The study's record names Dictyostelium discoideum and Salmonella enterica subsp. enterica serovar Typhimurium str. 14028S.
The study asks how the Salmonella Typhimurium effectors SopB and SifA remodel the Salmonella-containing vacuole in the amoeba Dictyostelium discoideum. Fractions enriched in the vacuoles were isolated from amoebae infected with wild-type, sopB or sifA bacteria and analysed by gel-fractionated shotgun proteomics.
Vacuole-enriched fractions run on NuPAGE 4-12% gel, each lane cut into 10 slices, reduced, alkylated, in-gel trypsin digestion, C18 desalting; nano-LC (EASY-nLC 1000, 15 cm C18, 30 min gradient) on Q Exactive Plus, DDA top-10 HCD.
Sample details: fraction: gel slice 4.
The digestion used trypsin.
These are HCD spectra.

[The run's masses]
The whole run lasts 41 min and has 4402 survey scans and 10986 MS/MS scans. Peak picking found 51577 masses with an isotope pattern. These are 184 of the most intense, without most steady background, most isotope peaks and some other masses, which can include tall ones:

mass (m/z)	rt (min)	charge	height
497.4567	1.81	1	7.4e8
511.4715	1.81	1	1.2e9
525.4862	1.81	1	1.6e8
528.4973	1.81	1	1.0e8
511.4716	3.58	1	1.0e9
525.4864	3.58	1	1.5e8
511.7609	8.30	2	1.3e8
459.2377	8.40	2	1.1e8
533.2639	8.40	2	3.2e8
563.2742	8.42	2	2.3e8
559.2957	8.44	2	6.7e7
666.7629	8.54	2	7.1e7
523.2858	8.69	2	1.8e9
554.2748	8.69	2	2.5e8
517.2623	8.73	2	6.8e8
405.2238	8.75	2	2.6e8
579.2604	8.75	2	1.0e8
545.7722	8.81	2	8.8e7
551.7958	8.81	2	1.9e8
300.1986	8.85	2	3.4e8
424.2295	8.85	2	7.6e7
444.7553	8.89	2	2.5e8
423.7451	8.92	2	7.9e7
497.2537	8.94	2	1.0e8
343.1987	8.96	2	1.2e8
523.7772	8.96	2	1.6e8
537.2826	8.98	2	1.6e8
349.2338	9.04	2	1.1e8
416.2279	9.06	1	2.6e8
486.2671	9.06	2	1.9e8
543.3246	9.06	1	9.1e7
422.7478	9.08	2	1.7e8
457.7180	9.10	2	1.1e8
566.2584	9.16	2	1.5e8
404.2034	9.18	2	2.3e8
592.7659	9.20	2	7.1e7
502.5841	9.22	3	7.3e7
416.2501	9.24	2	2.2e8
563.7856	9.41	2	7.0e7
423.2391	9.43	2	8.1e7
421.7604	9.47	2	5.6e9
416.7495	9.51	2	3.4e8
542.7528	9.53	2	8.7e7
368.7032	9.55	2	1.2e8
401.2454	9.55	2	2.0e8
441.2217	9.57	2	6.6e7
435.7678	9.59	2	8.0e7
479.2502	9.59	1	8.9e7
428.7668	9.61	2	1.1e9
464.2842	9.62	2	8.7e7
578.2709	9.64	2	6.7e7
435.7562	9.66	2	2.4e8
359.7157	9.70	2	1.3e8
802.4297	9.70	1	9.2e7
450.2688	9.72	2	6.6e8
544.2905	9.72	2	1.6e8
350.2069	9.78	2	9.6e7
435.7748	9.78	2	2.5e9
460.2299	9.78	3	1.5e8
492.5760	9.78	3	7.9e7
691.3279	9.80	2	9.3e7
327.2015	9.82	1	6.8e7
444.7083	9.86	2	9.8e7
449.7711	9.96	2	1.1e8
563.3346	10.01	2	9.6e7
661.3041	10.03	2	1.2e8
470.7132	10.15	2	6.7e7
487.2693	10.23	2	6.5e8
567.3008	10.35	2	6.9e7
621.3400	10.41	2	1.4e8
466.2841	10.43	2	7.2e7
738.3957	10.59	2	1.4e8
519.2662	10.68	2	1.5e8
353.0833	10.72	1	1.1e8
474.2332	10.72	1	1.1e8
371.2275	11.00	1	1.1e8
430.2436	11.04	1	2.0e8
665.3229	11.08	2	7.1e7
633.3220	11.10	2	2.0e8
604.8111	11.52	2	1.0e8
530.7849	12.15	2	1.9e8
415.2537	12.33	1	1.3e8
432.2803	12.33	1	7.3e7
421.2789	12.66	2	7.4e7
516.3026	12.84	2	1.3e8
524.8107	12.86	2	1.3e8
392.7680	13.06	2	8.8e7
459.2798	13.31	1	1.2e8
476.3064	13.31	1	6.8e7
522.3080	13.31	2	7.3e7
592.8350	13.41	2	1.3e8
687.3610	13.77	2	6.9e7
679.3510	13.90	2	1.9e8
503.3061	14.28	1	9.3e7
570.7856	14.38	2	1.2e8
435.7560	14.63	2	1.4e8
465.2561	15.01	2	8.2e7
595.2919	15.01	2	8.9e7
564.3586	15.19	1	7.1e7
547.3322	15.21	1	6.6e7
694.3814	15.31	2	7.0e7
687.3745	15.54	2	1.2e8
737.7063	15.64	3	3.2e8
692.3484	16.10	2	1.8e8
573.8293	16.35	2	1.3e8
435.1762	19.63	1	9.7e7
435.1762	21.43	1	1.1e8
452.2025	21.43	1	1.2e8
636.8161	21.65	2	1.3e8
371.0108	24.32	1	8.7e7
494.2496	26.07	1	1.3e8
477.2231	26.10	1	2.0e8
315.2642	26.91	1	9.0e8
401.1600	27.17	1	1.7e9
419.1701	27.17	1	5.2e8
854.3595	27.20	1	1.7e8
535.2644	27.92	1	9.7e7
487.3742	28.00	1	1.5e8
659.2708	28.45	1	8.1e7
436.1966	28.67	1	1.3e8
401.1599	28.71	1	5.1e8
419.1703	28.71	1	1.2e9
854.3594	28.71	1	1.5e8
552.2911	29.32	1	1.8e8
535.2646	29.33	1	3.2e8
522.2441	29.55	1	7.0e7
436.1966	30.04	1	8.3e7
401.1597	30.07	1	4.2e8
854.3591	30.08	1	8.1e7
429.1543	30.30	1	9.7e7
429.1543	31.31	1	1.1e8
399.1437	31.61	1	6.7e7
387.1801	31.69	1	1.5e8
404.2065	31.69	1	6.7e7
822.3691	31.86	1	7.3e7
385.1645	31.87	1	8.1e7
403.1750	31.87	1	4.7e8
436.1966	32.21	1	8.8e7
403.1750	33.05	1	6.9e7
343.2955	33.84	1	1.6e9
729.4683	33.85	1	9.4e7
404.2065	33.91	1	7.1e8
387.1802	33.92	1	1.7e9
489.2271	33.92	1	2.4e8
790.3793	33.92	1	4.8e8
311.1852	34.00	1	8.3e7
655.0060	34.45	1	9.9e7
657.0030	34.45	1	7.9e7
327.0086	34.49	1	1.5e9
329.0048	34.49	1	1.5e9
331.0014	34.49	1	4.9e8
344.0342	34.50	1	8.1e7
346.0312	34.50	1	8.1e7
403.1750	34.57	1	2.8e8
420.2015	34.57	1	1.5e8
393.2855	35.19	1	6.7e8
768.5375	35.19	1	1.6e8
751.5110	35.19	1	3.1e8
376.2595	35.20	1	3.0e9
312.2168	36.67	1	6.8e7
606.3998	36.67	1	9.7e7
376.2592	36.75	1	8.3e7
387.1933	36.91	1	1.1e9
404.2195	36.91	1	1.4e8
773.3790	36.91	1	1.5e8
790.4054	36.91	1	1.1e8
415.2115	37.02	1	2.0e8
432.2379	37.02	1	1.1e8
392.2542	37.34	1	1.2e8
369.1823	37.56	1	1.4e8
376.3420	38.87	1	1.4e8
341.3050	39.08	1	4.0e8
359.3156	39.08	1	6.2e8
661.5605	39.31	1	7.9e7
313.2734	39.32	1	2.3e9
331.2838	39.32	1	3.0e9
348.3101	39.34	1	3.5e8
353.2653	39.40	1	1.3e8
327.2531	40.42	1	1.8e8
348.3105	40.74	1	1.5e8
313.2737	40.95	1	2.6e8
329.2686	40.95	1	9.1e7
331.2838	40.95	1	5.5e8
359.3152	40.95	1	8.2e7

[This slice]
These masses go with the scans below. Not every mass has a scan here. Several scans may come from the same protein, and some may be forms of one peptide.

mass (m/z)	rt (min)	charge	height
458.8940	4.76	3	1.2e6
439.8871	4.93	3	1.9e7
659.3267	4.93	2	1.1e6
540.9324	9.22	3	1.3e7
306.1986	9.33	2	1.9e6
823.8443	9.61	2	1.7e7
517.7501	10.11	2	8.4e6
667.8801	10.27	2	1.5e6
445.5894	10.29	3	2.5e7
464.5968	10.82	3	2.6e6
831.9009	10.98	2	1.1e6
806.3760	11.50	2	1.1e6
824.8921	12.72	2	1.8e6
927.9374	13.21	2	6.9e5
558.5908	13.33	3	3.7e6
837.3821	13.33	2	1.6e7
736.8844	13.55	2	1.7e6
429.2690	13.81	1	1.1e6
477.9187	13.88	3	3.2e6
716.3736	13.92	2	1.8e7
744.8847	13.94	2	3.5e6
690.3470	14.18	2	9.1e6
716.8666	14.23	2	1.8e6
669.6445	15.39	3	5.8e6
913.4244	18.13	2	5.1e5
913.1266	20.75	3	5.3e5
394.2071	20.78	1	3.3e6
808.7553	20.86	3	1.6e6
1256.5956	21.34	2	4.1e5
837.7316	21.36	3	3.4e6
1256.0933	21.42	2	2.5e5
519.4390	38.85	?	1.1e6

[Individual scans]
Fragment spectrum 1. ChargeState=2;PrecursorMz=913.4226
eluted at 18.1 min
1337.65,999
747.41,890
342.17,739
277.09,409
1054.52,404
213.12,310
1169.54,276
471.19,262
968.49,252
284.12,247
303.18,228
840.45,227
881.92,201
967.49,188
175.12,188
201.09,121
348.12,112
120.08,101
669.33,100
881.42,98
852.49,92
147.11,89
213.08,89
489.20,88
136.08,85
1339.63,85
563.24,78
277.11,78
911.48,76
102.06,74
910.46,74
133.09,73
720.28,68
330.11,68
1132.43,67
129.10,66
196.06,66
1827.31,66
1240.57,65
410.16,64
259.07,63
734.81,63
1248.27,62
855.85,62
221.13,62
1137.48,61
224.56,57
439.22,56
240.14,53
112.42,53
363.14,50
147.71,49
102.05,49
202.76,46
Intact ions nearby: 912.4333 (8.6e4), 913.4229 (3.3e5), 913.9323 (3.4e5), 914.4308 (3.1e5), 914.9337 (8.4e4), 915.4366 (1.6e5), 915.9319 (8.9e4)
Sequences that fit: {"[Formyl]-LAEM[Oxidation]PADSGYPAYLGAR": 0.75}
Peak annotations: 175.12 y1, 303.18 y3, 747.41 y7, 910.46 y8, 967.49 y9, 1054.52 y10, 1169.54 y11, 1240.57 y12, 1337.65 y13, 669.33 y13(2+), 213.12 b2, 342.17 b3, 489.20 b4, 471.19 b4-H2O, 881.42 parent-CH4SO(2+), 201.09 AE internal, 259.07 EM[Oxidation]-H2O internal, 277.09 EM[Oxidation] internal, 284.12 PAD internal, 330.11 AEM[Oxidation]-H2O internal, 348.12 AEM[Oxidation] internal, 102.06 E immonium, 136.08 Y immonium, 881.92 parent-CH4SO(2+) M+1

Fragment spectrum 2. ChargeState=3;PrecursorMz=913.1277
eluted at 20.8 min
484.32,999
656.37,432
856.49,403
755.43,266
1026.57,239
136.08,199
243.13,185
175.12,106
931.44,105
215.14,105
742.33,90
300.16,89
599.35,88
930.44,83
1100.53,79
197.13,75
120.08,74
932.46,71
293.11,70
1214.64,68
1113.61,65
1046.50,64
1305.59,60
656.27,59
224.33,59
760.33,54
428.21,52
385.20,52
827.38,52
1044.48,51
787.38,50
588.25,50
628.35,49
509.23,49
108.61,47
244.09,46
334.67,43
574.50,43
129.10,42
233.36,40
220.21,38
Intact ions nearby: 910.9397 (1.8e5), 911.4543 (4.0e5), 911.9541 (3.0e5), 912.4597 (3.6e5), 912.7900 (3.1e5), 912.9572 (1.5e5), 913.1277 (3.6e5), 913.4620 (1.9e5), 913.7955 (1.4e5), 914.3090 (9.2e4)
Sequences that fit: {"LEEDTATIQVYEETSGLTVGDPVLR with an M+2 precursor": 0.90}
Peak annotations: 175.12 y1, 484.32 y4, 599.35 y5, 656.37 y6, 755.43 y7, 856.49 y8, 1026.57 y10, 1113.61 y11, 1214.64 y12, 243.13 b2, 588.25 b5, 760.33 b7, 1100.53 b10, 742.33 b7-H2O, 215.14 a2, 197.13 PV internal, 293.11 YE internal, 136.08 Y immonium

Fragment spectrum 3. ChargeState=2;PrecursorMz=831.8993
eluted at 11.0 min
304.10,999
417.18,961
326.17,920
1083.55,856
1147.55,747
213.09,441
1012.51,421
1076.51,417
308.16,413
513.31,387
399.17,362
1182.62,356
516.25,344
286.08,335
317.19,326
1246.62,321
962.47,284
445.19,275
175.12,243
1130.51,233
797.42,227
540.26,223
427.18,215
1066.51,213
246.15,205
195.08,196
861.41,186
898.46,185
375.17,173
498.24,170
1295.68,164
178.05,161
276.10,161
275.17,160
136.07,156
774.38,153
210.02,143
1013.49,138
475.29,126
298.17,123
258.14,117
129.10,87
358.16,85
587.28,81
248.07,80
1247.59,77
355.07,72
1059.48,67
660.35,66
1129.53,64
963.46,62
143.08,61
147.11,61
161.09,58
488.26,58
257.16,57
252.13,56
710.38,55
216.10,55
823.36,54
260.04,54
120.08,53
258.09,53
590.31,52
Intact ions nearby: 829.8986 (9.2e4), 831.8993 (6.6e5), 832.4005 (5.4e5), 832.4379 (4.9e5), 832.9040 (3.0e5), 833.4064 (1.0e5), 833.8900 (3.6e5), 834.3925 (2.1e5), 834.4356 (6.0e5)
Sequences that fit: {"[Acetyl]-TC[Carbamidomethyl]LVANTSNM[Oxidation]PVAAR": 0.85}
Peak annotations: 175.12 y1, 246.15 y2, 317.19 y3, 513.31 y5, 660.35 y6, 774.38 y7, 962.47 y9, 1076.51 y10, 1147.55 y11, 1246.62 y12, 304.10 b2, 417.18 b3, 516.25 b4, 587.28 b5, 1012.51 y10-CH4SO, 1059.48 y10-NH3, 1083.55 y11-CH4SO, 1130.51 y11-NH3, 1182.62 y12-CH4SO, 286.08 b2-H2O, 399.17 b3-H2O, 498.24 b4-H2O, 276.10 a2, 488.26 a4, 143.08 AA internal, 216.10 NT internal

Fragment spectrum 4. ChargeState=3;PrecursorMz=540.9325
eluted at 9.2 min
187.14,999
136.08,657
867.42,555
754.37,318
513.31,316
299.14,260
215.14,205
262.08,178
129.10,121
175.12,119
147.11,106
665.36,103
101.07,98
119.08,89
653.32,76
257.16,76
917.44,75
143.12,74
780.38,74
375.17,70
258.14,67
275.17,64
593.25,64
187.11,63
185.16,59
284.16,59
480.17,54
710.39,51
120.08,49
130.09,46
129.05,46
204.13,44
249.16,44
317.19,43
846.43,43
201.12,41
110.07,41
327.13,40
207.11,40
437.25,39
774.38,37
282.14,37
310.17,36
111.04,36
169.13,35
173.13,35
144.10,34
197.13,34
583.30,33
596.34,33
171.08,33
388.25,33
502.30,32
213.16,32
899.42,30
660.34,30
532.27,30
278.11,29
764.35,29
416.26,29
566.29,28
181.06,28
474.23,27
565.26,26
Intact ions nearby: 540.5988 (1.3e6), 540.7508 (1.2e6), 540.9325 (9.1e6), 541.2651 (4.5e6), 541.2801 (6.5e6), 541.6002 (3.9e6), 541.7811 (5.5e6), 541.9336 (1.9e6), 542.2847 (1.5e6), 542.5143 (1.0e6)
Against scan 3, the neutral mass is about 42.01 Da lighter. Shared peaks include scan 3's y1, y3, y5, y6 and y7. Moved by the same mass: that scan's b2 to 262.08, b3 to 375.17, b4 to 474.23.
Sequences that fit: {"TC[Carbamidomethyl]LVANTSNM[Oxidation]PVAAR": 0.90}
Peak annotations: 175.12 y1, 317.19 y3, 416.26 y4, 513.31 y5, 257.16 y5(2+), 660.34 y6, 774.38 y7, 262.08 b2, 375.17 b3, 474.23 b4, 596.34 y6-CH4SO, 710.39 y7-CH4SO

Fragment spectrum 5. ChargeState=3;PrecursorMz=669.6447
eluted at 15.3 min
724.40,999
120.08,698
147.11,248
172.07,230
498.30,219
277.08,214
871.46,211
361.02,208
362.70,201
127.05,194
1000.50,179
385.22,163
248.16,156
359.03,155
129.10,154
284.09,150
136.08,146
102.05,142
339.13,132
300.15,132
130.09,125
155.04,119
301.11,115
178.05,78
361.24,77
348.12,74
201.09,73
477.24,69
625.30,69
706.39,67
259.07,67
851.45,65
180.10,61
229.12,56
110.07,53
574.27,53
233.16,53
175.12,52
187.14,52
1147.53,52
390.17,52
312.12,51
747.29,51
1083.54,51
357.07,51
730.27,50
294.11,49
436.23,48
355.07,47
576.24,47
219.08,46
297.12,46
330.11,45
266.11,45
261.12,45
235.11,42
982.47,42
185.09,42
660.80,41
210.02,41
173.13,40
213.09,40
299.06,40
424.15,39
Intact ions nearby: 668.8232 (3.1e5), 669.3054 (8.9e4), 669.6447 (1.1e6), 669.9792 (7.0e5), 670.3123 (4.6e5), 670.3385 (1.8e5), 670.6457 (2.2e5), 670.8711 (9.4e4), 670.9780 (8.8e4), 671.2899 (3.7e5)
Sequences that fit: {"GNEM[Oxidation]AEVLM[Oxidation]EFPELHTK": 0.99}
Peak annotations: 147.11 y1, 248.16 y2, 385.22 y3, 498.30 y4, 724.40 y6, 362.70 y6(2+), 871.46 y7, 436.23 y7(2+), 1000.50 y8, 1147.53 y9, 574.27 y9(2+), 172.07 b2, 301.11 b3, 747.29 b7, 129.10 y1-H2O, 130.09 y1-NH3, 706.39 y6-H2O, 982.47 y8-H2O, 1083.54 y9-CH4SO, 155.04 b2-NH3, 284.09 b3-NH3, 730.27 b7-NH3, 201.09 AE internal, 219.08 M[Oxidation]A internal, 229.12 EV internal, 259.07 EM[Oxidation]-H2O internal, 261.12 LM[Oxidation] internal, 277.08 EM[Oxidation] internal, 300.15 AEV internal, 330.11 EM[Oxidation]A-H2O internal, 348.12 EM[Oxidation]A internal, 390.17 LM[Oxidation]E internal, 477.24 PELH internal, 102.05 E immonium, 110.07 H immonium, 120.08 F immonium

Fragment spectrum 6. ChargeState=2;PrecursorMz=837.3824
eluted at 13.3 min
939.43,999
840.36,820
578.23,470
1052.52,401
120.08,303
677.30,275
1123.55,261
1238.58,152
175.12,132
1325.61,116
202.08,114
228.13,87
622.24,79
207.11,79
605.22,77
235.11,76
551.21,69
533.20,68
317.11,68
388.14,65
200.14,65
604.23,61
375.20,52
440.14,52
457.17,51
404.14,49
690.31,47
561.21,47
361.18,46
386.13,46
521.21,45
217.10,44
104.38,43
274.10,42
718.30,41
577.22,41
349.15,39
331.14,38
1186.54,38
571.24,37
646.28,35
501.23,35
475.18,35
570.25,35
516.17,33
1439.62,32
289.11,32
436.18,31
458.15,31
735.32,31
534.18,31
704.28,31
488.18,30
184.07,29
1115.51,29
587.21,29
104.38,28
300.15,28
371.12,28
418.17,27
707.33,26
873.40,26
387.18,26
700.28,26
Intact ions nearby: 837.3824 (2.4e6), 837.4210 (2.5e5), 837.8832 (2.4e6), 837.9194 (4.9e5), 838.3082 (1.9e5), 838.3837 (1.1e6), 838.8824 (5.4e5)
Sequences that fit: {"FSNSDAIVYVGC[Carbamidomethyl]GER": 0.99}
Peak annotations: 175.12 y1, 361.18 y3, 521.21 y4, 578.23 y5, 677.30 y6, 840.36 y7, 939.43 y8, 1052.52 y9, 1123.55 y10, 1238.58 y11, 1325.61 y12, 235.11 b2, 349.15 b3, 436.18 b4, 551.21 b5, 622.24 b6, 561.21 y5-NH3, 217.10 b2-H2O, 331.14 b3-H2O, 418.17 b4-H2O, 533.20 b5-H2O, 534.18 b5-NH3, 604.23 b6-H2O, 605.22 b6-NH3, 718.30 b7-NH3, 207.11 a2, 184.07 SN-H2O internal, 202.08 SN internal, 274.10 SDA internal, 289.11 SNS internal, 300.15 DAI internal, 317.11 NSD internal, 387.18 SDAI internal, 388.14 NSDA internal, 404.14 SNSD internal, 120.08 F immonium

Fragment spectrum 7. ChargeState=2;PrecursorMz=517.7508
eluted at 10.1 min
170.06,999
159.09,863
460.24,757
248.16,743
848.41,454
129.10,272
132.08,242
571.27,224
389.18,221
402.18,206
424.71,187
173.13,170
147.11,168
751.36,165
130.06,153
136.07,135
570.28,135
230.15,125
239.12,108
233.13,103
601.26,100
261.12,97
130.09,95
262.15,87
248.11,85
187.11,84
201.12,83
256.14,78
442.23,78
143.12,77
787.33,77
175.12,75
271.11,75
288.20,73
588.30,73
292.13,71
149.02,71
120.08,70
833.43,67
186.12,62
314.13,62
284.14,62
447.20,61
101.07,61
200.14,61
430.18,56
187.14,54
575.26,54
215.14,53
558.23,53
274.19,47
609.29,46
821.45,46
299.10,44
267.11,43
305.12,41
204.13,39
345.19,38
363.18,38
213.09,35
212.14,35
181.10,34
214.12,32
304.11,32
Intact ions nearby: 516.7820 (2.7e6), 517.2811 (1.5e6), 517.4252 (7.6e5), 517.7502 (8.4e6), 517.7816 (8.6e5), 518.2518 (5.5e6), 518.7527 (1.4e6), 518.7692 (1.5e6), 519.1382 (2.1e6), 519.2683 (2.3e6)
Sequences that fit: {"WPYQPDTK": 0.99}
Peak annotations: 147.11 y1, 248.16 y2, 363.18 y3, 460.24 y4, 588.30 y5, 751.36 y6, 848.41 y7, 424.71 y7(2+), 284.14 b2, 447.20 b3, 575.26 b4, 787.33 b6, 129.10 y1-H2O, 130.09 y1-NH3, 230.15 y2-H2O, 442.23 y4-H2O, 570.28 y5-H2O, 571.27 y5-NH3, 558.23 b4-NH3, 256.14 a2, 213.09 PD internal, 233.13 PY-CO internal, 261.12 PY internal, 292.13 YQ internal, 314.13 PDT internal, 389.18 PYQ internal, 601.26 PYQPD internal, 101.07 Q immonium, 136.07 Y immonium, 159.09 W immonium

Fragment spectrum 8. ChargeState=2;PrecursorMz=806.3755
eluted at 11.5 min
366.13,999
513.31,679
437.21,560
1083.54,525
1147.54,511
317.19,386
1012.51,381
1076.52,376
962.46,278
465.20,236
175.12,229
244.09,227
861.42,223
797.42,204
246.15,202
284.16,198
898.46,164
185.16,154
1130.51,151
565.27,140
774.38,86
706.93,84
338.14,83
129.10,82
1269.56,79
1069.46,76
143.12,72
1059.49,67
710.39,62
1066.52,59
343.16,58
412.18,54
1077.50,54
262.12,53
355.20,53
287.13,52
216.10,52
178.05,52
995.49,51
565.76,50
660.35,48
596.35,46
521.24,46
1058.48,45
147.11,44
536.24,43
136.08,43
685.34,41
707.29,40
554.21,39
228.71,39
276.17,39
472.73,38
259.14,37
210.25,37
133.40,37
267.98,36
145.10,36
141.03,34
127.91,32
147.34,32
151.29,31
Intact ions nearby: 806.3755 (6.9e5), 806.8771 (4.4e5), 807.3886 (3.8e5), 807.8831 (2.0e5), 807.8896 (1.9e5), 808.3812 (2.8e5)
Relative to scan 4, the neutral mass is about 9.04 Da lighter. Shared peaks include that scan's y1, y3, y5, y6 and y7. Moved by the same mass: scan 4's b3 to 366.13, b4 to 465.20.
Sequences that fit: {"TC[Trioxidation]LVANTSNM[Oxidation]PVAAR": 0.85}
Peak annotations: 175.12 y1, 246.15 y2, 317.19 y3, 513.31 y5, 660.35 y6, 774.38 y7, 861.42 y8, 962.46 y9, 1076.52 y10, 1147.54 y11, 366.13 b3, 465.20 b4, 536.24 b5, 596.35 y6-CH4SO, 710.39 y7-CH4SO, 797.42 y8-CH4SO, 472.73 y9-H2O(2+), 1012.51 y10-CH4SO, 1059.49 y10-NH3, 1083.54 y11-CH4SO, 1130.51 y11-NH3, 565.27 y11-H2O(2+), 565.76 y11-NH3(2+), 338.14 a3, 216.10 NT internal, 287.13 ANT internal

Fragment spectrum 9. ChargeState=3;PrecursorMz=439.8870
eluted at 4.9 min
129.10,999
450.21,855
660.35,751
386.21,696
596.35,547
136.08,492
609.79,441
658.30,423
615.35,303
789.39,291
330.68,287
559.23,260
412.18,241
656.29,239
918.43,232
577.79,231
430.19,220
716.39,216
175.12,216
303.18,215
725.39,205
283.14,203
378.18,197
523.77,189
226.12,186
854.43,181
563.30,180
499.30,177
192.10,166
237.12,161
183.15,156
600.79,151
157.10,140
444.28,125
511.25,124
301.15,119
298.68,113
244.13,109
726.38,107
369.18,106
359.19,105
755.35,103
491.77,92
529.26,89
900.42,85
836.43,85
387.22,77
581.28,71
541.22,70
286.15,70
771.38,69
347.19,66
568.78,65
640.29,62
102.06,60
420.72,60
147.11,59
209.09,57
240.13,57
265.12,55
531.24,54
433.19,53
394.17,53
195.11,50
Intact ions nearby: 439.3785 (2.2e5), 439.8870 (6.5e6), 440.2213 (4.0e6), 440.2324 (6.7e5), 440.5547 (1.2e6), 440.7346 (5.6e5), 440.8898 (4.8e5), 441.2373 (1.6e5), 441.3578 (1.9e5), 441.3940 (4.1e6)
Sequences that fit: {"VGDKEEPIM[Oxidation]QR": 0.99}
Peak annotations: 175.12 y1, 303.18 y2, 450.21 y3, 563.30 y4, 660.35 y5, 330.68 y5(2+), 789.39 y6, 918.43 y7, 523.77 y8(2+), 581.28 y9(2+), 609.79 y10(2+), 157.10 b2, 529.26 b5, 658.30 b6, 755.35 b7, 378.18 b7(2+), 286.15 y2-NH3, 386.21 y3-CH4SO, 433.19 y3-NH3, 499.30 y4-CH4SO, 596.35 y5-CH4SO, 298.68 y5-CH4SO(2+), 725.39 y6-CH4SO, 771.38 y6-H2O, 854.43 y7-CH4SO, 900.42 y7-H2O, 491.77 y8-CH4SO(2+), 577.79 y10-CH4SO(2+), 600.79 y10-H2O(2+), 192.10 b4-NH3(2+), 511.25 b5-H2O, 640.29 b6-H2O, 369.18 b7-H2O(2+), 129.10 a2, 244.13 a3, 301.15 GDK internal, 430.19 GDKE internal, 102.06 E immonium

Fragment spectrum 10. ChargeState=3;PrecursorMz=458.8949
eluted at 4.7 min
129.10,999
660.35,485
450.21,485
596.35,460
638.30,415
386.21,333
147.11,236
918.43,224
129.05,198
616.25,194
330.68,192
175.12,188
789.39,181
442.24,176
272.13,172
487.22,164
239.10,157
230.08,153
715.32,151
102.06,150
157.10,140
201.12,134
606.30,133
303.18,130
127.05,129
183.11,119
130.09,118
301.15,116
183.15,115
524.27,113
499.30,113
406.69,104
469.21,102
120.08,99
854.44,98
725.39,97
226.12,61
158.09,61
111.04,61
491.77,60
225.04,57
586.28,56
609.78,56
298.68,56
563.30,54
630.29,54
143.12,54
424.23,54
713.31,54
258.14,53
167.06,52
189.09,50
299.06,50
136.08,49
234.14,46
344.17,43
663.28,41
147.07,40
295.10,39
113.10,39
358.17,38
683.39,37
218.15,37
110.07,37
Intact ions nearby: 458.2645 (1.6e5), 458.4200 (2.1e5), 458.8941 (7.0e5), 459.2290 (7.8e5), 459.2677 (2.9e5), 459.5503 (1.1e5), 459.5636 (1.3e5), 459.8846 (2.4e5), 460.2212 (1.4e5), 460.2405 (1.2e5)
Against scan 9, this peptide measures about 57.02 Da heavier. Recurring here: scan 9's y1, y2, y3, y4, y5, y5(2+), y6 and y7. Shifted by that mass, divided by the ion's charge: that scan's b5 to 586.28, b6 to 715.32, b7(2+) to 406.69, y10(2+) to 638.30.
Sequences that fit: {"VGD[Carbamidomethyl]KEEPIM[Oxidation]QR": 0.50, "VGDK[Carbamidomethyl]EEPIM[Oxidation]QR": 0.20}
Peak annotations, taking the likeliest candidate: 175.12 y1, 303.18 y2, 450.21 y3, 563.30 y4, 660.35 y5, 330.68 y5(2+), 789.39 y6, 918.43 y7, 638.30 y10(2+), 157.10 b2, 586.28 b5, 715.32 b6, 406.69 b7(2+), 158.09 y1-NH3, 386.21 y3-CH4SO, 499.30 y4-CH4SO, 596.35 y5-CH4SO, 298.68 y5-CH4SO(2+), 725.39 y6-CH4SO, 854.44 y7-CH4SO, 606.30 y10-CH4SO(2+), 129.10 a2, 301.15 a3, 230.08 GD[Carbamidomethyl] internal, 258.14 KE internal, 358.17 GD[Carbamidomethyl]K internal, 487.22 GD[Carbamidomethyl]KE internal, 102.06 E immonium

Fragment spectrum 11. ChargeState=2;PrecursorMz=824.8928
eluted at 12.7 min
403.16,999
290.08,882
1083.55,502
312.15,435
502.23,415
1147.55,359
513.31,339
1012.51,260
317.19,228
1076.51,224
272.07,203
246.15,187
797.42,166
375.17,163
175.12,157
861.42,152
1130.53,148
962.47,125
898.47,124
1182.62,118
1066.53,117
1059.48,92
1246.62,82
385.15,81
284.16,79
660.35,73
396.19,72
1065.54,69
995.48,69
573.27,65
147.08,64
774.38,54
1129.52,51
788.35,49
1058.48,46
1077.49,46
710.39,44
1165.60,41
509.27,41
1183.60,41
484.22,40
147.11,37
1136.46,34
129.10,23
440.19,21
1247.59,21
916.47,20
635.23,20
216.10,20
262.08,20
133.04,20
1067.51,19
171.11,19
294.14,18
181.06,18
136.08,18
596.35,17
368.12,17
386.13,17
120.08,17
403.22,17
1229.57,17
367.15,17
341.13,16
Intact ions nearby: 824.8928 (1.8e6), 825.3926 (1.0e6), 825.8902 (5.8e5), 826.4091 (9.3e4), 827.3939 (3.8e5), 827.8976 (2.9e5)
Relative to scan 4, this peptide measures about 28.00 Da heavier. The peaks in common include that scan's y1, y3, y5, y6 and y7. Shifted by that mass: scan 4's b2 to 290.08, b3 to 403.16, b4 to 502.23.
Sequences that fit: {"[Formyl]-TC[Carbamidomethyl]LVANTSNM[Oxidation]PVAAR": 0.85}
Peak annotations: 175.12 y1, 246.15 y2, 317.19 y3, 513.31 y5, 660.35 y6, 774.38 y7, 861.42 y8, 962.47 y9, 1076.51 y10, 1147.55 y11, 1246.62 y12, 290.08 b2, 403.16 b3, 502.23 b4, 573.27 b5, 788.35 b7, 1136.46 b10, 596.35 y6-CH4SO, 710.39 y7-CH4SO, 797.42 y8-CH4SO, 898.47 y9-CH4SO, 1012.51 y10-CH4SO, 1059.48 y10-NH3, 1083.55 y11-CH4SO, 1130.53 y11-NH3, 1182.62 y12-CH4SO, 272.07 b2-H2O, 385.15 b3-H2O, 484.22 b4-H2O, 262.08 a2, 375.17 a3, 171.11 VA internal, 216.10 NT internal, 133.04 C(cam) immonium

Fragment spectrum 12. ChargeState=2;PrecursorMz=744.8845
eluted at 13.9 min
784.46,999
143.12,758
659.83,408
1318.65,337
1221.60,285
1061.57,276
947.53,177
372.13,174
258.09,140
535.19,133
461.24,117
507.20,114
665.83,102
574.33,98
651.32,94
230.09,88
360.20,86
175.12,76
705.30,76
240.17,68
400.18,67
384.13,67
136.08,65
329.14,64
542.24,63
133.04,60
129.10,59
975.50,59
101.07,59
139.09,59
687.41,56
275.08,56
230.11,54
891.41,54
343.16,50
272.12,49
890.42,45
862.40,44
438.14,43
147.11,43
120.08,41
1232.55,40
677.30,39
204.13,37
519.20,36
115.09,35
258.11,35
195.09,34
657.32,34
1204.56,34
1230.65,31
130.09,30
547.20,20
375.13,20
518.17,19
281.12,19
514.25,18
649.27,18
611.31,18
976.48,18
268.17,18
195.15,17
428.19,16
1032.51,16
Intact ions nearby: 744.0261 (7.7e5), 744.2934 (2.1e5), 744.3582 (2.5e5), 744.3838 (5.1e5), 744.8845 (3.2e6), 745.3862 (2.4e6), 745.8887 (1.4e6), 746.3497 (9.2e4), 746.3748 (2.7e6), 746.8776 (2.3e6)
Sequences that fit: {"[Carbamidomethyl]-LPC[Carbamidomethyl]NYPLLTGQR": 0.85}
Peak annotations: 175.12 y1, 360.20 y3, 461.24 y4, 574.33 y5, 687.41 y6, 784.46 y7, 947.53 y8, 1061.57 y9, 1221.60 y10, 611.31 y10(2+), 1318.65 y11, 659.83 y11(2+), 268.17 b2, 428.19 b3, 542.24 b4, 705.30 b5, 1204.56 y10-NH3, 651.32 y11-NH3(2+), 143.12 a1, 240.17 a2, 514.25 a4, 677.30 a5, 275.08 C[Carbamidomethyl]N internal, 372.13 PC[Carbamidomethyl]N internal, 438.14 C[Carbamidomethyl]NY internal, 535.19 PC[Carbamidomethyl]NY internal, 101.07 Q immonium, 133.04 C(cam) immonium, 136.08 Y immonium

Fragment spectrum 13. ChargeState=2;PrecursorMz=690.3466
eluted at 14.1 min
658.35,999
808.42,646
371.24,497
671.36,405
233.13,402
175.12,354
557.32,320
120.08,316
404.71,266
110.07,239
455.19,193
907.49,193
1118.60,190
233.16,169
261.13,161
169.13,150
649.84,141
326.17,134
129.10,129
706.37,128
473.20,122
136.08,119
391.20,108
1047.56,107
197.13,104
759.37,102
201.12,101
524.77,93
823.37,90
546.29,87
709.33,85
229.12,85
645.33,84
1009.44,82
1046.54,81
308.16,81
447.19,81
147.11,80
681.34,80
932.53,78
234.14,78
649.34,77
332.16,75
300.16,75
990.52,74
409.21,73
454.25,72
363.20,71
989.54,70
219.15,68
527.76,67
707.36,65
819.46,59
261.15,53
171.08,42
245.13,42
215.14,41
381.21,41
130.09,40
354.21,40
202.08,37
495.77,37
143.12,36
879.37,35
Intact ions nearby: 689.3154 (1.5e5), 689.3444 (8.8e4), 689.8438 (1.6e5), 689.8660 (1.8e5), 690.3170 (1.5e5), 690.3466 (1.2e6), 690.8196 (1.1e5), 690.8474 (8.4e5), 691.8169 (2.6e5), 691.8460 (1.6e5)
Sequences that fit: {"[Gln->pyro-Glu]-QLTM[Oxidation]VHNWPVR": 0.99}
Peak annotations: 175.12 y1, 371.24 y3, 557.32 y4, 671.36 y5, 808.42 y6, 404.71 y6(2+), 907.49 y7, 454.25 y7(2+), 527.76 y8(2+), 326.17 b3, 473.20 b4, 709.33 b6, 823.37 b7, 354.21 y3-NH3, 990.52 y8-CH4SO, 495.77 y8-CH4SO(2+), 308.16 b3-H2O, 409.21 b4-CH4SO, 455.19 b4-H2O, 645.33 b6-CH4SO, 759.37 b7-CH4SO, 197.13 a2, 658.35 parent-CH4SO(2+), 681.34 parent-H2O(2+), 215.14 LT internal, 110.07 H immonium

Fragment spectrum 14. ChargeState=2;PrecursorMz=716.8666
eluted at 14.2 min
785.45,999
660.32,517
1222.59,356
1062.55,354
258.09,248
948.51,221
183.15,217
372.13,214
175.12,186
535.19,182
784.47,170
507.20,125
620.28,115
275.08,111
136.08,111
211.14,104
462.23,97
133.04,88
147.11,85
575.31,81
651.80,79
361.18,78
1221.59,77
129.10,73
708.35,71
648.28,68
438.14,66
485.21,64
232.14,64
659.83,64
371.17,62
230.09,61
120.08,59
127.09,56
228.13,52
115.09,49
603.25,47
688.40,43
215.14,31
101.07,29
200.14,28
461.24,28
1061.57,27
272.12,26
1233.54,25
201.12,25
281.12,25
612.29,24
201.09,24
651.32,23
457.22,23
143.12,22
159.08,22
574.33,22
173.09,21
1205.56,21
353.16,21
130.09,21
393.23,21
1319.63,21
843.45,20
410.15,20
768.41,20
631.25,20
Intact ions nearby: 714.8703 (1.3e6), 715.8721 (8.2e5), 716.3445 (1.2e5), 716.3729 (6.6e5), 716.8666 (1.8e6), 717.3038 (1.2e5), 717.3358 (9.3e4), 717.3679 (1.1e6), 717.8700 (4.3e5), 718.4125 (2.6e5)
Sequences that fit: {"LPC[Carbamidomethyl]NYPLLTGQ[Deamidated]R": 0.98}
Peak annotations: 175.12 y1, 361.18 y3, 462.23 y4, 575.31 y5, 785.45 y7, 393.23 y7(2+), 948.51 y8, 1062.55 y9, 1222.59 y10, 1319.63 y11, 660.32 y11(2+), 211.14 b2, 371.17 b3, 485.21 b4, 648.28 b5, 1205.56 y10-NH3, 651.32 y11-H2O(2+), 651.80 y11-NH3(2+), 353.16 b3-H2O, 631.25 b5-NH3, 183.15 a2, 457.22 a4, 620.28 a5, 708.35 parent-NH3(2+), 159.08 TG internal, 215.14 LT internal, 230.09 PC[Carbamidomethyl]-CO internal, 258.09 PC[Carbamidomethyl] internal, 275.08 C[Carbamidomethyl]N internal, 372.13 PC[Carbamidomethyl]N internal, 438.14 C[Carbamidomethyl]NY internal, 535.19 PC[Carbamidomethyl]NY internal, 133.04 C(cam) immonium, 136.08 Y immonium

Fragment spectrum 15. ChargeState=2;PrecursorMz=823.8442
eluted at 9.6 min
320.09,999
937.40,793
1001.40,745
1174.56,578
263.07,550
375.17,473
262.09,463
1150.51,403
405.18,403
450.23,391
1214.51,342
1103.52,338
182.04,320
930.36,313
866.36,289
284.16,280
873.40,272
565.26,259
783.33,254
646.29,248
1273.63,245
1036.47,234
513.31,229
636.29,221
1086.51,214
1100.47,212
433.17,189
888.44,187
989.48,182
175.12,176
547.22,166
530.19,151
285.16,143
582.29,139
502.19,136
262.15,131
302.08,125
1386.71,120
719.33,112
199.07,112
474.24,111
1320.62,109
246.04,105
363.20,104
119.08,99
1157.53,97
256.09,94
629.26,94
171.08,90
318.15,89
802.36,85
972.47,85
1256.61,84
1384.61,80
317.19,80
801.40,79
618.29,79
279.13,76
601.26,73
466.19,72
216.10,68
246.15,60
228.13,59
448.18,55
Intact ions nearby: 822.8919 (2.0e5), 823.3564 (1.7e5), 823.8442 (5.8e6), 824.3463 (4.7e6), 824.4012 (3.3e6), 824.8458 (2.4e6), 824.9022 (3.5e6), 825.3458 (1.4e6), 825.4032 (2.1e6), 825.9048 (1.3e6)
Sequences that fit: {"DM[Oxidation]GLNVAM[Dioxidation]MADSTSR": 0.50, "DM[Oxidation]GLNVAMM[Dioxidation]ADSTSR": 0.40}
Peak annotations, taking the likeliest candidate: 175.12 y1, 262.15 y2, 363.20 y3, 450.23 y4, 565.26 y5, 636.29 y6, 930.36 y8, 1001.40 y9, 1100.47 y10, 1214.51 y11, 1384.61 y13, 263.07 b2, 320.09 b3, 433.17 b4, 547.22 b5, 646.29 b6, 375.17 y7-H2O(2+), 199.07 b2-CH4SO, 256.09 b3-CH4SO, 302.08 b3-H2O, 530.19 b5-NH3, 582.29 b6-CH4SO, 629.26 b6-NH3, 405.18 a4, 618.29 a6, 228.13 LN internal, 285.16 GLN internal, 318.15 M[Oxidation]GL internal, 448.18 NVAM[Dioxidation] internal

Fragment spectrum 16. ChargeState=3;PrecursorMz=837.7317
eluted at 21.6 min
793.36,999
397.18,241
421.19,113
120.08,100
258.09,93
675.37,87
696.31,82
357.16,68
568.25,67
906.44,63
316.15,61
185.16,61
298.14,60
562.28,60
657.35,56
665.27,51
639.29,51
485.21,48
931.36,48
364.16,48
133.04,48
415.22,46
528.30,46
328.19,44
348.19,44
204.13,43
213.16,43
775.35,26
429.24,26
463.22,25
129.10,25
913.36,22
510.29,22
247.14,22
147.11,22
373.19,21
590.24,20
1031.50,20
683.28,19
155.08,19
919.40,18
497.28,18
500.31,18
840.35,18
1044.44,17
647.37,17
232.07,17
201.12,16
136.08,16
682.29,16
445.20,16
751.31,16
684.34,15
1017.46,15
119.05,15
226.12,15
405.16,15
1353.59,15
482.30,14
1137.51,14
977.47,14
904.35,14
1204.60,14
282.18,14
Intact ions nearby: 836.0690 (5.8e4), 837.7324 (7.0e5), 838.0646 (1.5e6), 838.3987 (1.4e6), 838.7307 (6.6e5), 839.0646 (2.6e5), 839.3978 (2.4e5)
Sequences that fit: {"VLDSLFPC[Carbamidomethyl]VQGGTC[Carbamidomethyl]AIPGAFGC[Carbamidomethyl]GK": 0.99}
Peak annotations: 147.11 y1, 204.13 y2, 364.16 y3, 421.19 y4, 568.25 y5, 639.29 y6, 696.31 y7, 793.36 y8, 397.18 y8(2+), 906.44 y9, 977.47 y10, 1137.51 y11, 213.16 b2, 328.19 b3, 415.22 b4, 528.30 b5, 675.37 b6, 129.10 y1-H2O, 510.29 b5-H2O, 657.35 b6-H2O, 185.16 a2, 500.31 a5, 647.37 a6, 155.08 PG internal, 201.12 SL internal, 226.12 PGA internal, 232.07 C[Carbamidomethyl]A internal, 258.09 PC[Carbamidomethyl] internal, 282.18 AIP internal, 298.14 LDS-H2O internal, 316.15 LDS internal, 348.19 SLF internal, 357.16 PC[Carbamidomethyl]V internal, 373.19 PGAF internal, 405.16 FPC[Carbamidomethyl] internal, 463.22 DSLF internal, 485.21 PC[Carbamidomethyl]VQ internal, 120.08 F immonium, 133.04 C(cam) immonium

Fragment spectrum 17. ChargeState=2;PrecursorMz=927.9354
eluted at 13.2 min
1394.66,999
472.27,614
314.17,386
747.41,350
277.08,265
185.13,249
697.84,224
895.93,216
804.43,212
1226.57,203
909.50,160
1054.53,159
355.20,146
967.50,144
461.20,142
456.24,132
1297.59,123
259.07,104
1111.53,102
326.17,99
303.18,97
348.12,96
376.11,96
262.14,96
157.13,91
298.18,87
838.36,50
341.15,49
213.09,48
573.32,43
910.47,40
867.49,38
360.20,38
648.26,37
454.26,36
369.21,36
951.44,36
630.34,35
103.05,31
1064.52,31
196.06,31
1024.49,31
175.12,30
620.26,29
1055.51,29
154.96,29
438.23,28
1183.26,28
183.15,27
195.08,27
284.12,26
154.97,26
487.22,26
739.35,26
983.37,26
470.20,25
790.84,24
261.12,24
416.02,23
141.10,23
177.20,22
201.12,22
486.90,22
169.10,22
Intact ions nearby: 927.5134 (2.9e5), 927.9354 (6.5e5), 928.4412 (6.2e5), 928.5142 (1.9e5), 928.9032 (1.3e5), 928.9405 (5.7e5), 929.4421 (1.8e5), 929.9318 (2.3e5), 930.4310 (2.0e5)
Sequences that fit: {"LAEM[Oxidation]PAD[Carbamidomethyl]SGYPAYLGAR": 0.90}
Peak annotations: 175.12 y1, 303.18 y3, 747.41 y7, 910.47 y8, 967.50 y9, 1054.53 y10, 1226.57 y11, 1394.66 y13, 697.84 y13(2+), 185.13 b2, 314.17 b3, 461.20 b4, 157.13 a2, 895.93 parent-CH4SO(2+), 141.10 PA-CO internal, 169.10 PA internal, 259.07 EM[Oxidation]-H2O internal, 261.12 YP internal, 277.08 EM[Oxidation] internal, 341.15 PAD[Carbamidomethyl] internal, 348.12 AEM[Oxidation] internal, 648.26 PAD[Carbamidomethyl]SGY internal

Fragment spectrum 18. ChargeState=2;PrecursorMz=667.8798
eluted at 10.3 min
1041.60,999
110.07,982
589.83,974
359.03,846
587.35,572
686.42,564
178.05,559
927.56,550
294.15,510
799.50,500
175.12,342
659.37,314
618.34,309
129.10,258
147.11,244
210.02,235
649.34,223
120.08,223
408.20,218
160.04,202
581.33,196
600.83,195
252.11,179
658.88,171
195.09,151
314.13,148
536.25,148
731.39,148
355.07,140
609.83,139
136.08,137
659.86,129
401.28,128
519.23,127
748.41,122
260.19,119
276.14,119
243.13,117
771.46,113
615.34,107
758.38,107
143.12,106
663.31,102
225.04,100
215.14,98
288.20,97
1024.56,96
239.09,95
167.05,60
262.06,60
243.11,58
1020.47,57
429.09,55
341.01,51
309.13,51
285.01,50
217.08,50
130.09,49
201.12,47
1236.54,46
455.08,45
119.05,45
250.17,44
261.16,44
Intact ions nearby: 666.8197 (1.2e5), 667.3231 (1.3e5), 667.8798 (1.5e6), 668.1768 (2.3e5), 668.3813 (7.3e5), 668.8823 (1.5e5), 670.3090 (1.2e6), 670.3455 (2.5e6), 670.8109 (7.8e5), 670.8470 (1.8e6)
Sequences that fit: {"VGHNQLVGEIIR": 0.99}
Peak annotations: 175.12 y1, 288.20 y2, 401.28 y3, 587.35 y5, 686.42 y6, 799.50 y7, 927.56 y8, 1041.60 y9, 589.83 y10(2+), 618.34 y11(2+), 294.15 b3, 408.20 b4, 536.25 b5, 649.34 b6, 748.41 b7, 581.33 y10-NH3(2+), 609.83 y11-NH3(2+), 276.14 b3-H2O, 519.23 b5-NH3, 129.10 a2, 195.09 GH internal, 215.14 EI-CO internal, 243.11 NQ internal, 243.13 EI internal, 252.11 HN internal, 309.13 GHN internal, 110.07 H immonium

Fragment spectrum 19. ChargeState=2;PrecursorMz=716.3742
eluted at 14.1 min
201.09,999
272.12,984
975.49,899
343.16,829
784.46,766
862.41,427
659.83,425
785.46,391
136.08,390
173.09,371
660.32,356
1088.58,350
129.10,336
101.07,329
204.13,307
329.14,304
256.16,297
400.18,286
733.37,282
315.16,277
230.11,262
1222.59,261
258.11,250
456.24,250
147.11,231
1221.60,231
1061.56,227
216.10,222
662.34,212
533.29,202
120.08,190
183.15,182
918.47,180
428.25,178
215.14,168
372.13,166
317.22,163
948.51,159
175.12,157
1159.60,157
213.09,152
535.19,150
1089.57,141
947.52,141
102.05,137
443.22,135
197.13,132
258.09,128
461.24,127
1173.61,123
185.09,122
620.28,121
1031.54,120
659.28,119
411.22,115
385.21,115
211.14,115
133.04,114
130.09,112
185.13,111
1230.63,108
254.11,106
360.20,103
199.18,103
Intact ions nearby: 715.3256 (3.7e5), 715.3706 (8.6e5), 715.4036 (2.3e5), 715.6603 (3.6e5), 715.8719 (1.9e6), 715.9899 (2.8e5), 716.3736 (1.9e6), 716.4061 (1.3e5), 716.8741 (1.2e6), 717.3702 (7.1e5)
Compared with scan 12, the neutral mass is about 57.02 Da lighter. The peaks in common include that scan's y1, y3, y4, y7, y8, y9, y10 and y11(2+). Moved by the same mass: that scan's b2 to 211.14.
Sequences that fit: {"LPC[Carbamidomethyl]NYPLLTGQR": 0.99}
Peak annotations: 175.12 y1, 360.20 y3, 461.24 y4, 784.46 y7, 947.52 y8, 1061.56 y9, 1221.60 y10, 659.83 y11(2+), 211.14 b2, 183.15 a2, 101.07 Q immonium, 133.04 C(cam) immonium, 136.08 Y immonium

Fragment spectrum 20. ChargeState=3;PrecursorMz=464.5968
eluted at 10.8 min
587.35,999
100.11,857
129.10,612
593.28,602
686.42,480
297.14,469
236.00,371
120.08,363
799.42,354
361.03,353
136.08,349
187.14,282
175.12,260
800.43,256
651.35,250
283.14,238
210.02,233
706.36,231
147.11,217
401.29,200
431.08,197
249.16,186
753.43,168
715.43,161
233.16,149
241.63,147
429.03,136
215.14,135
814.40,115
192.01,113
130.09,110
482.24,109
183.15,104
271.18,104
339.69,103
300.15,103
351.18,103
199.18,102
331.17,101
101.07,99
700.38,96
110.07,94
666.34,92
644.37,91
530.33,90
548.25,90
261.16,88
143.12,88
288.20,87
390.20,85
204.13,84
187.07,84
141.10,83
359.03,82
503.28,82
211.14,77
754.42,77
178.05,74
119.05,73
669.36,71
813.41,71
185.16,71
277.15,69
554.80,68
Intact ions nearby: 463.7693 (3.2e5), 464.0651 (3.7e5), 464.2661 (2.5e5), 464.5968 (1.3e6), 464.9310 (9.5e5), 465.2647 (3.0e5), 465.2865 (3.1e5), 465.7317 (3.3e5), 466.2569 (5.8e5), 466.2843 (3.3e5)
Sequences that fit: {"VGH[Carbamidomethyl]NQLVGEIIR": 0.40, "[Carbamidomethyl]-VGHNQLVGEIIR": 0.30}
Peak annotations, taking the likeliest candidate: 175.12 y1, 288.20 y2, 401.29 y3, 530.33 y4, 587.35 y5, 686.42 y6, 351.18 b3, 593.28 b5, 297.14 b5(2+), 706.36 b6, 271.18 y2-NH3, 129.10 a2, 300.15 GEI internal, 101.07 Q immonium, 110.07 H immonium

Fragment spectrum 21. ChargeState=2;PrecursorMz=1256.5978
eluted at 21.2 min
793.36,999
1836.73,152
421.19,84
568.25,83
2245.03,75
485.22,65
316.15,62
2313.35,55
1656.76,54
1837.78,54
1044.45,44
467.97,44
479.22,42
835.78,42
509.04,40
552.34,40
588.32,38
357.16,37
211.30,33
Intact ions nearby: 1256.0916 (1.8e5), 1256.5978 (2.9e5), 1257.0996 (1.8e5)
Sequences that fit: {"VLDSLFPC[Carbamidomethyl]VQGGTC[Carbamidomethyl]AIPGAFGC[Carbamidomethyl]GK with an M+1 precursor": 0.60}
Peak annotations: 421.19 y4, 568.25 y5, 793.36 y8, 316.15 LDS internal, 357.16 PC[Carbamidomethyl]V internal, 485.22 PC[Carbamidomethyl]VQ internal

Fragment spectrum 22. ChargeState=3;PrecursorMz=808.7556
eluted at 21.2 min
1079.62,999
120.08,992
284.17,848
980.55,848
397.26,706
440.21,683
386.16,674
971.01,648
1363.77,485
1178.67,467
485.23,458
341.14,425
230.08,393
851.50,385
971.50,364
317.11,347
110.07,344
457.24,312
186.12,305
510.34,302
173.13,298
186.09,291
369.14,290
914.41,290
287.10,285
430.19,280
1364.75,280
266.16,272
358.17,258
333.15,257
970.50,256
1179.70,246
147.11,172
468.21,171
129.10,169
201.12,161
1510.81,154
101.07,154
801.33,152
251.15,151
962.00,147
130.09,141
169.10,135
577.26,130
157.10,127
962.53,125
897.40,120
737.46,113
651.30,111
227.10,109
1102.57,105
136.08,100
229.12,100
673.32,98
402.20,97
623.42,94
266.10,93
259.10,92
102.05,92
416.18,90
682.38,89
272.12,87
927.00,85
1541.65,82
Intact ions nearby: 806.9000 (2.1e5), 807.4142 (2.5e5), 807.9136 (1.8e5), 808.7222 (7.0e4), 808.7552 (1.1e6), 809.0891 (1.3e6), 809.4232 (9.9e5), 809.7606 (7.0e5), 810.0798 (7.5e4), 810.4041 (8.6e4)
Sequences that fit: {"VGDNVSGGDIFGQVVENNLIIHK": 0.99}
Peak annotations: 147.11 y1, 284.17 y2, 397.26 y3, 510.34 y4, 623.42 y5, 737.46 y6, 851.50 y7, 980.55 y8, 1079.62 y9, 1178.67 y10, 1363.77 y12, 682.38 y12(2+), 1510.81 y13, 927.00 y17(2+), 970.50 y18(2+), 157.10 b2, 272.12 b3, 386.16 b4, 485.23 b5, 801.33 b9, 914.41 b10, 130.09 y1-NH3, 266.16 y2-H2O, 962.53 y8-H2O, 962.00 y18-NH3(2+), 369.14 b4-NH3, 468.21 b5-NH3, 897.40 b10-NH3, 129.10 a2, 358.17 a4, 457.24 a5, 186.09 GQ internal, 201.12 DI-CO internal, 229.12 DI internal, 230.08 DN internal, 251.15 IH internal, 287.10 GDN internal, 317.11 SGGD internal, 333.15 FGQ internal, 101.07 Q immonium, 102.05 E immonium, 110.07 H immonium, 120.08 F immonium

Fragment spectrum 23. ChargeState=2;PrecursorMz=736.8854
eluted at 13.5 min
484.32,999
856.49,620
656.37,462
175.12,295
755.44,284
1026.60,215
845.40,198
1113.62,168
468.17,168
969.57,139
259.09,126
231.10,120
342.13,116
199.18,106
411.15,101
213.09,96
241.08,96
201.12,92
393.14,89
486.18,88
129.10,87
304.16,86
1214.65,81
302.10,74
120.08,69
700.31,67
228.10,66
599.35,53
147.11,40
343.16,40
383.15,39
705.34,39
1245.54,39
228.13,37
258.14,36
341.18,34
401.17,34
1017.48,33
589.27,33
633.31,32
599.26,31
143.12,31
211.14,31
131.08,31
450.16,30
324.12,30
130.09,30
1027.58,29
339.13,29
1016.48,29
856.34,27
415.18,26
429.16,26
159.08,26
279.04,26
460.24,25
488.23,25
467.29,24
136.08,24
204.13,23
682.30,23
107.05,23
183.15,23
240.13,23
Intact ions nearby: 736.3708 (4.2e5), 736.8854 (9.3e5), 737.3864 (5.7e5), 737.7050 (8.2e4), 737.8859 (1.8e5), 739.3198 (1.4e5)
Sequences that fit: {"EETSGLTVGDPVLR": 0.99}
Peak annotations: 175.12 y1, 484.32 y4, 599.35 y5, 656.37 y6, 755.44 y7, 856.49 y8, 969.57 y9, 1026.60 y10, 1113.62 y11, 259.09 b2, 467.29 y4-NH3, 241.08 b2-H2O, 342.13 b3-H2O, 429.16 b4-H2O, 486.18 b5-H2O, 700.31 b7-H2O, 231.10 a2, 201.12 TV internal, 213.09 DP internal, 240.13 SGL-H2O internal, 258.14 SGL internal

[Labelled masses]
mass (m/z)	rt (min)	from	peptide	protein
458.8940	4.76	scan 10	VGD[Carbamidomethyl]KEEPIM[Oxidation]QR (uncertain)	vatA, if the peptide is right
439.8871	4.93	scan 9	VGDKEEPIM[Oxidation]QR	vatA
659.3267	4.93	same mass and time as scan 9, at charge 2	VGDKEEPIM[Oxidation]QR	vatA
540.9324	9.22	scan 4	TC[Carbamidomethyl]LVANTSNM[Oxidation]PVAAR	vatA
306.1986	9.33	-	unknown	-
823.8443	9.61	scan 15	DM[Oxidation]GLNVAM[Dioxidation]MADSTSR (site uncertain)	vatA
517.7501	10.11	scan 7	WPYQPDTK	vatA
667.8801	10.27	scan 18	VGHNQLVGEIIR	vatA
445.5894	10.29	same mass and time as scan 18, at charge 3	VGHNQLVGEIIR	vatA
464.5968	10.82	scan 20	VGH[Carbamidomethyl]NQLVGEIIR (only a guess)	vatA, if the peptide is right
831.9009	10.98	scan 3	[Acetyl]-TC[Carbamidomethyl]LVANTSNM[Oxidation]PVAAR	vatA
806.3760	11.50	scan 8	TC[Trioxidation]LVANTSNM[Oxidation]PVAAR	vatA
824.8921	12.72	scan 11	[Formyl]-TC[Carbamidomethyl]LVANTSNM[Oxidation]PVAAR	vatA
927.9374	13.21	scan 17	LAEM[Oxidation]PAD[Carbamidomethyl]SGYPAYLGAR	vatA
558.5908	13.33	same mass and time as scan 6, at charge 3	FSNSDAIVYVGC[Carbamidomethyl]GER	vatA
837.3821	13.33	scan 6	FSNSDAIVYVGC[Carbamidomethyl]GER	vatA
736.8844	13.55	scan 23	EETSGLTVGDPVLR	vatA
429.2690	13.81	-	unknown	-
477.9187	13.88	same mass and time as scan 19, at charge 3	LPC[Carbamidomethyl]NYPLLTGQR	vatA
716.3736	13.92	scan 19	LPC[Carbamidomethyl]NYPLLTGQR	vatA
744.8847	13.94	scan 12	[Carbamidomethyl]-LPC[Carbamidomethyl]NYPLLTGQR	vatA
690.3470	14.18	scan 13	[Gln->pyro-Glu]-QLTM[Oxidation]VHNWPVR	vatA
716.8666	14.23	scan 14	LPC[Carbamidomethyl]NYPLLTGQ[Deamidated]R	vatA
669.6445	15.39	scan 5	GNEM[Oxidation]AEVLM[Oxidation]EFPELHTK	vatA
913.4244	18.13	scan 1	[Formyl]-LAEM[Oxidation]PADSGYPAYLGAR (uncertain)	vatA, if the peptide is right
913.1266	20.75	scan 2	LEEDTATIQVYEETSGLTVGDPVLR with an M+2 precursor	vatA
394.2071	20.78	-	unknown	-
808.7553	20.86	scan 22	VGDNVSGGDIFGQVVENNLIIHK	vatA
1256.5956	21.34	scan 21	VLDSLFPC[Carbamidomethyl]VQGGTC[Carbamidomethyl]AIPGAFGC[Carbamidomethyl]GK with an M+1 precursor (uncertain)	vatA, if the peptide is right
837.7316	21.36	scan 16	VLDSLFPC[Carbamidomethyl]VQGGTC[Carbamidomethyl]AIPGAFGC[Carbamidomethyl]GK	vatA
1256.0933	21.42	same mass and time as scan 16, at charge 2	VLDSLFPC[Carbamidomethyl]VQGGTC[Carbamidomethyl]AIPGAFGC[Carbamidomethyl]GK	vatA
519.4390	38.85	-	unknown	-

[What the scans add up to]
- Scans 2, 3, 4, 5, 6, 7, 8, 9, 11, 12, 13, 14, 15, 16, 17, 18, 19, 22 and 23: 14 peptides of V-type proton ATPase catalytic subunit A (vatA, P54647). These scans cover residues 46-82, 134-141, 144-166, 203-213, 222-257, 267-324, 340-354 and 366-382 of its 618 residues. Scans 1, 10, 20 and 21 may belong here too.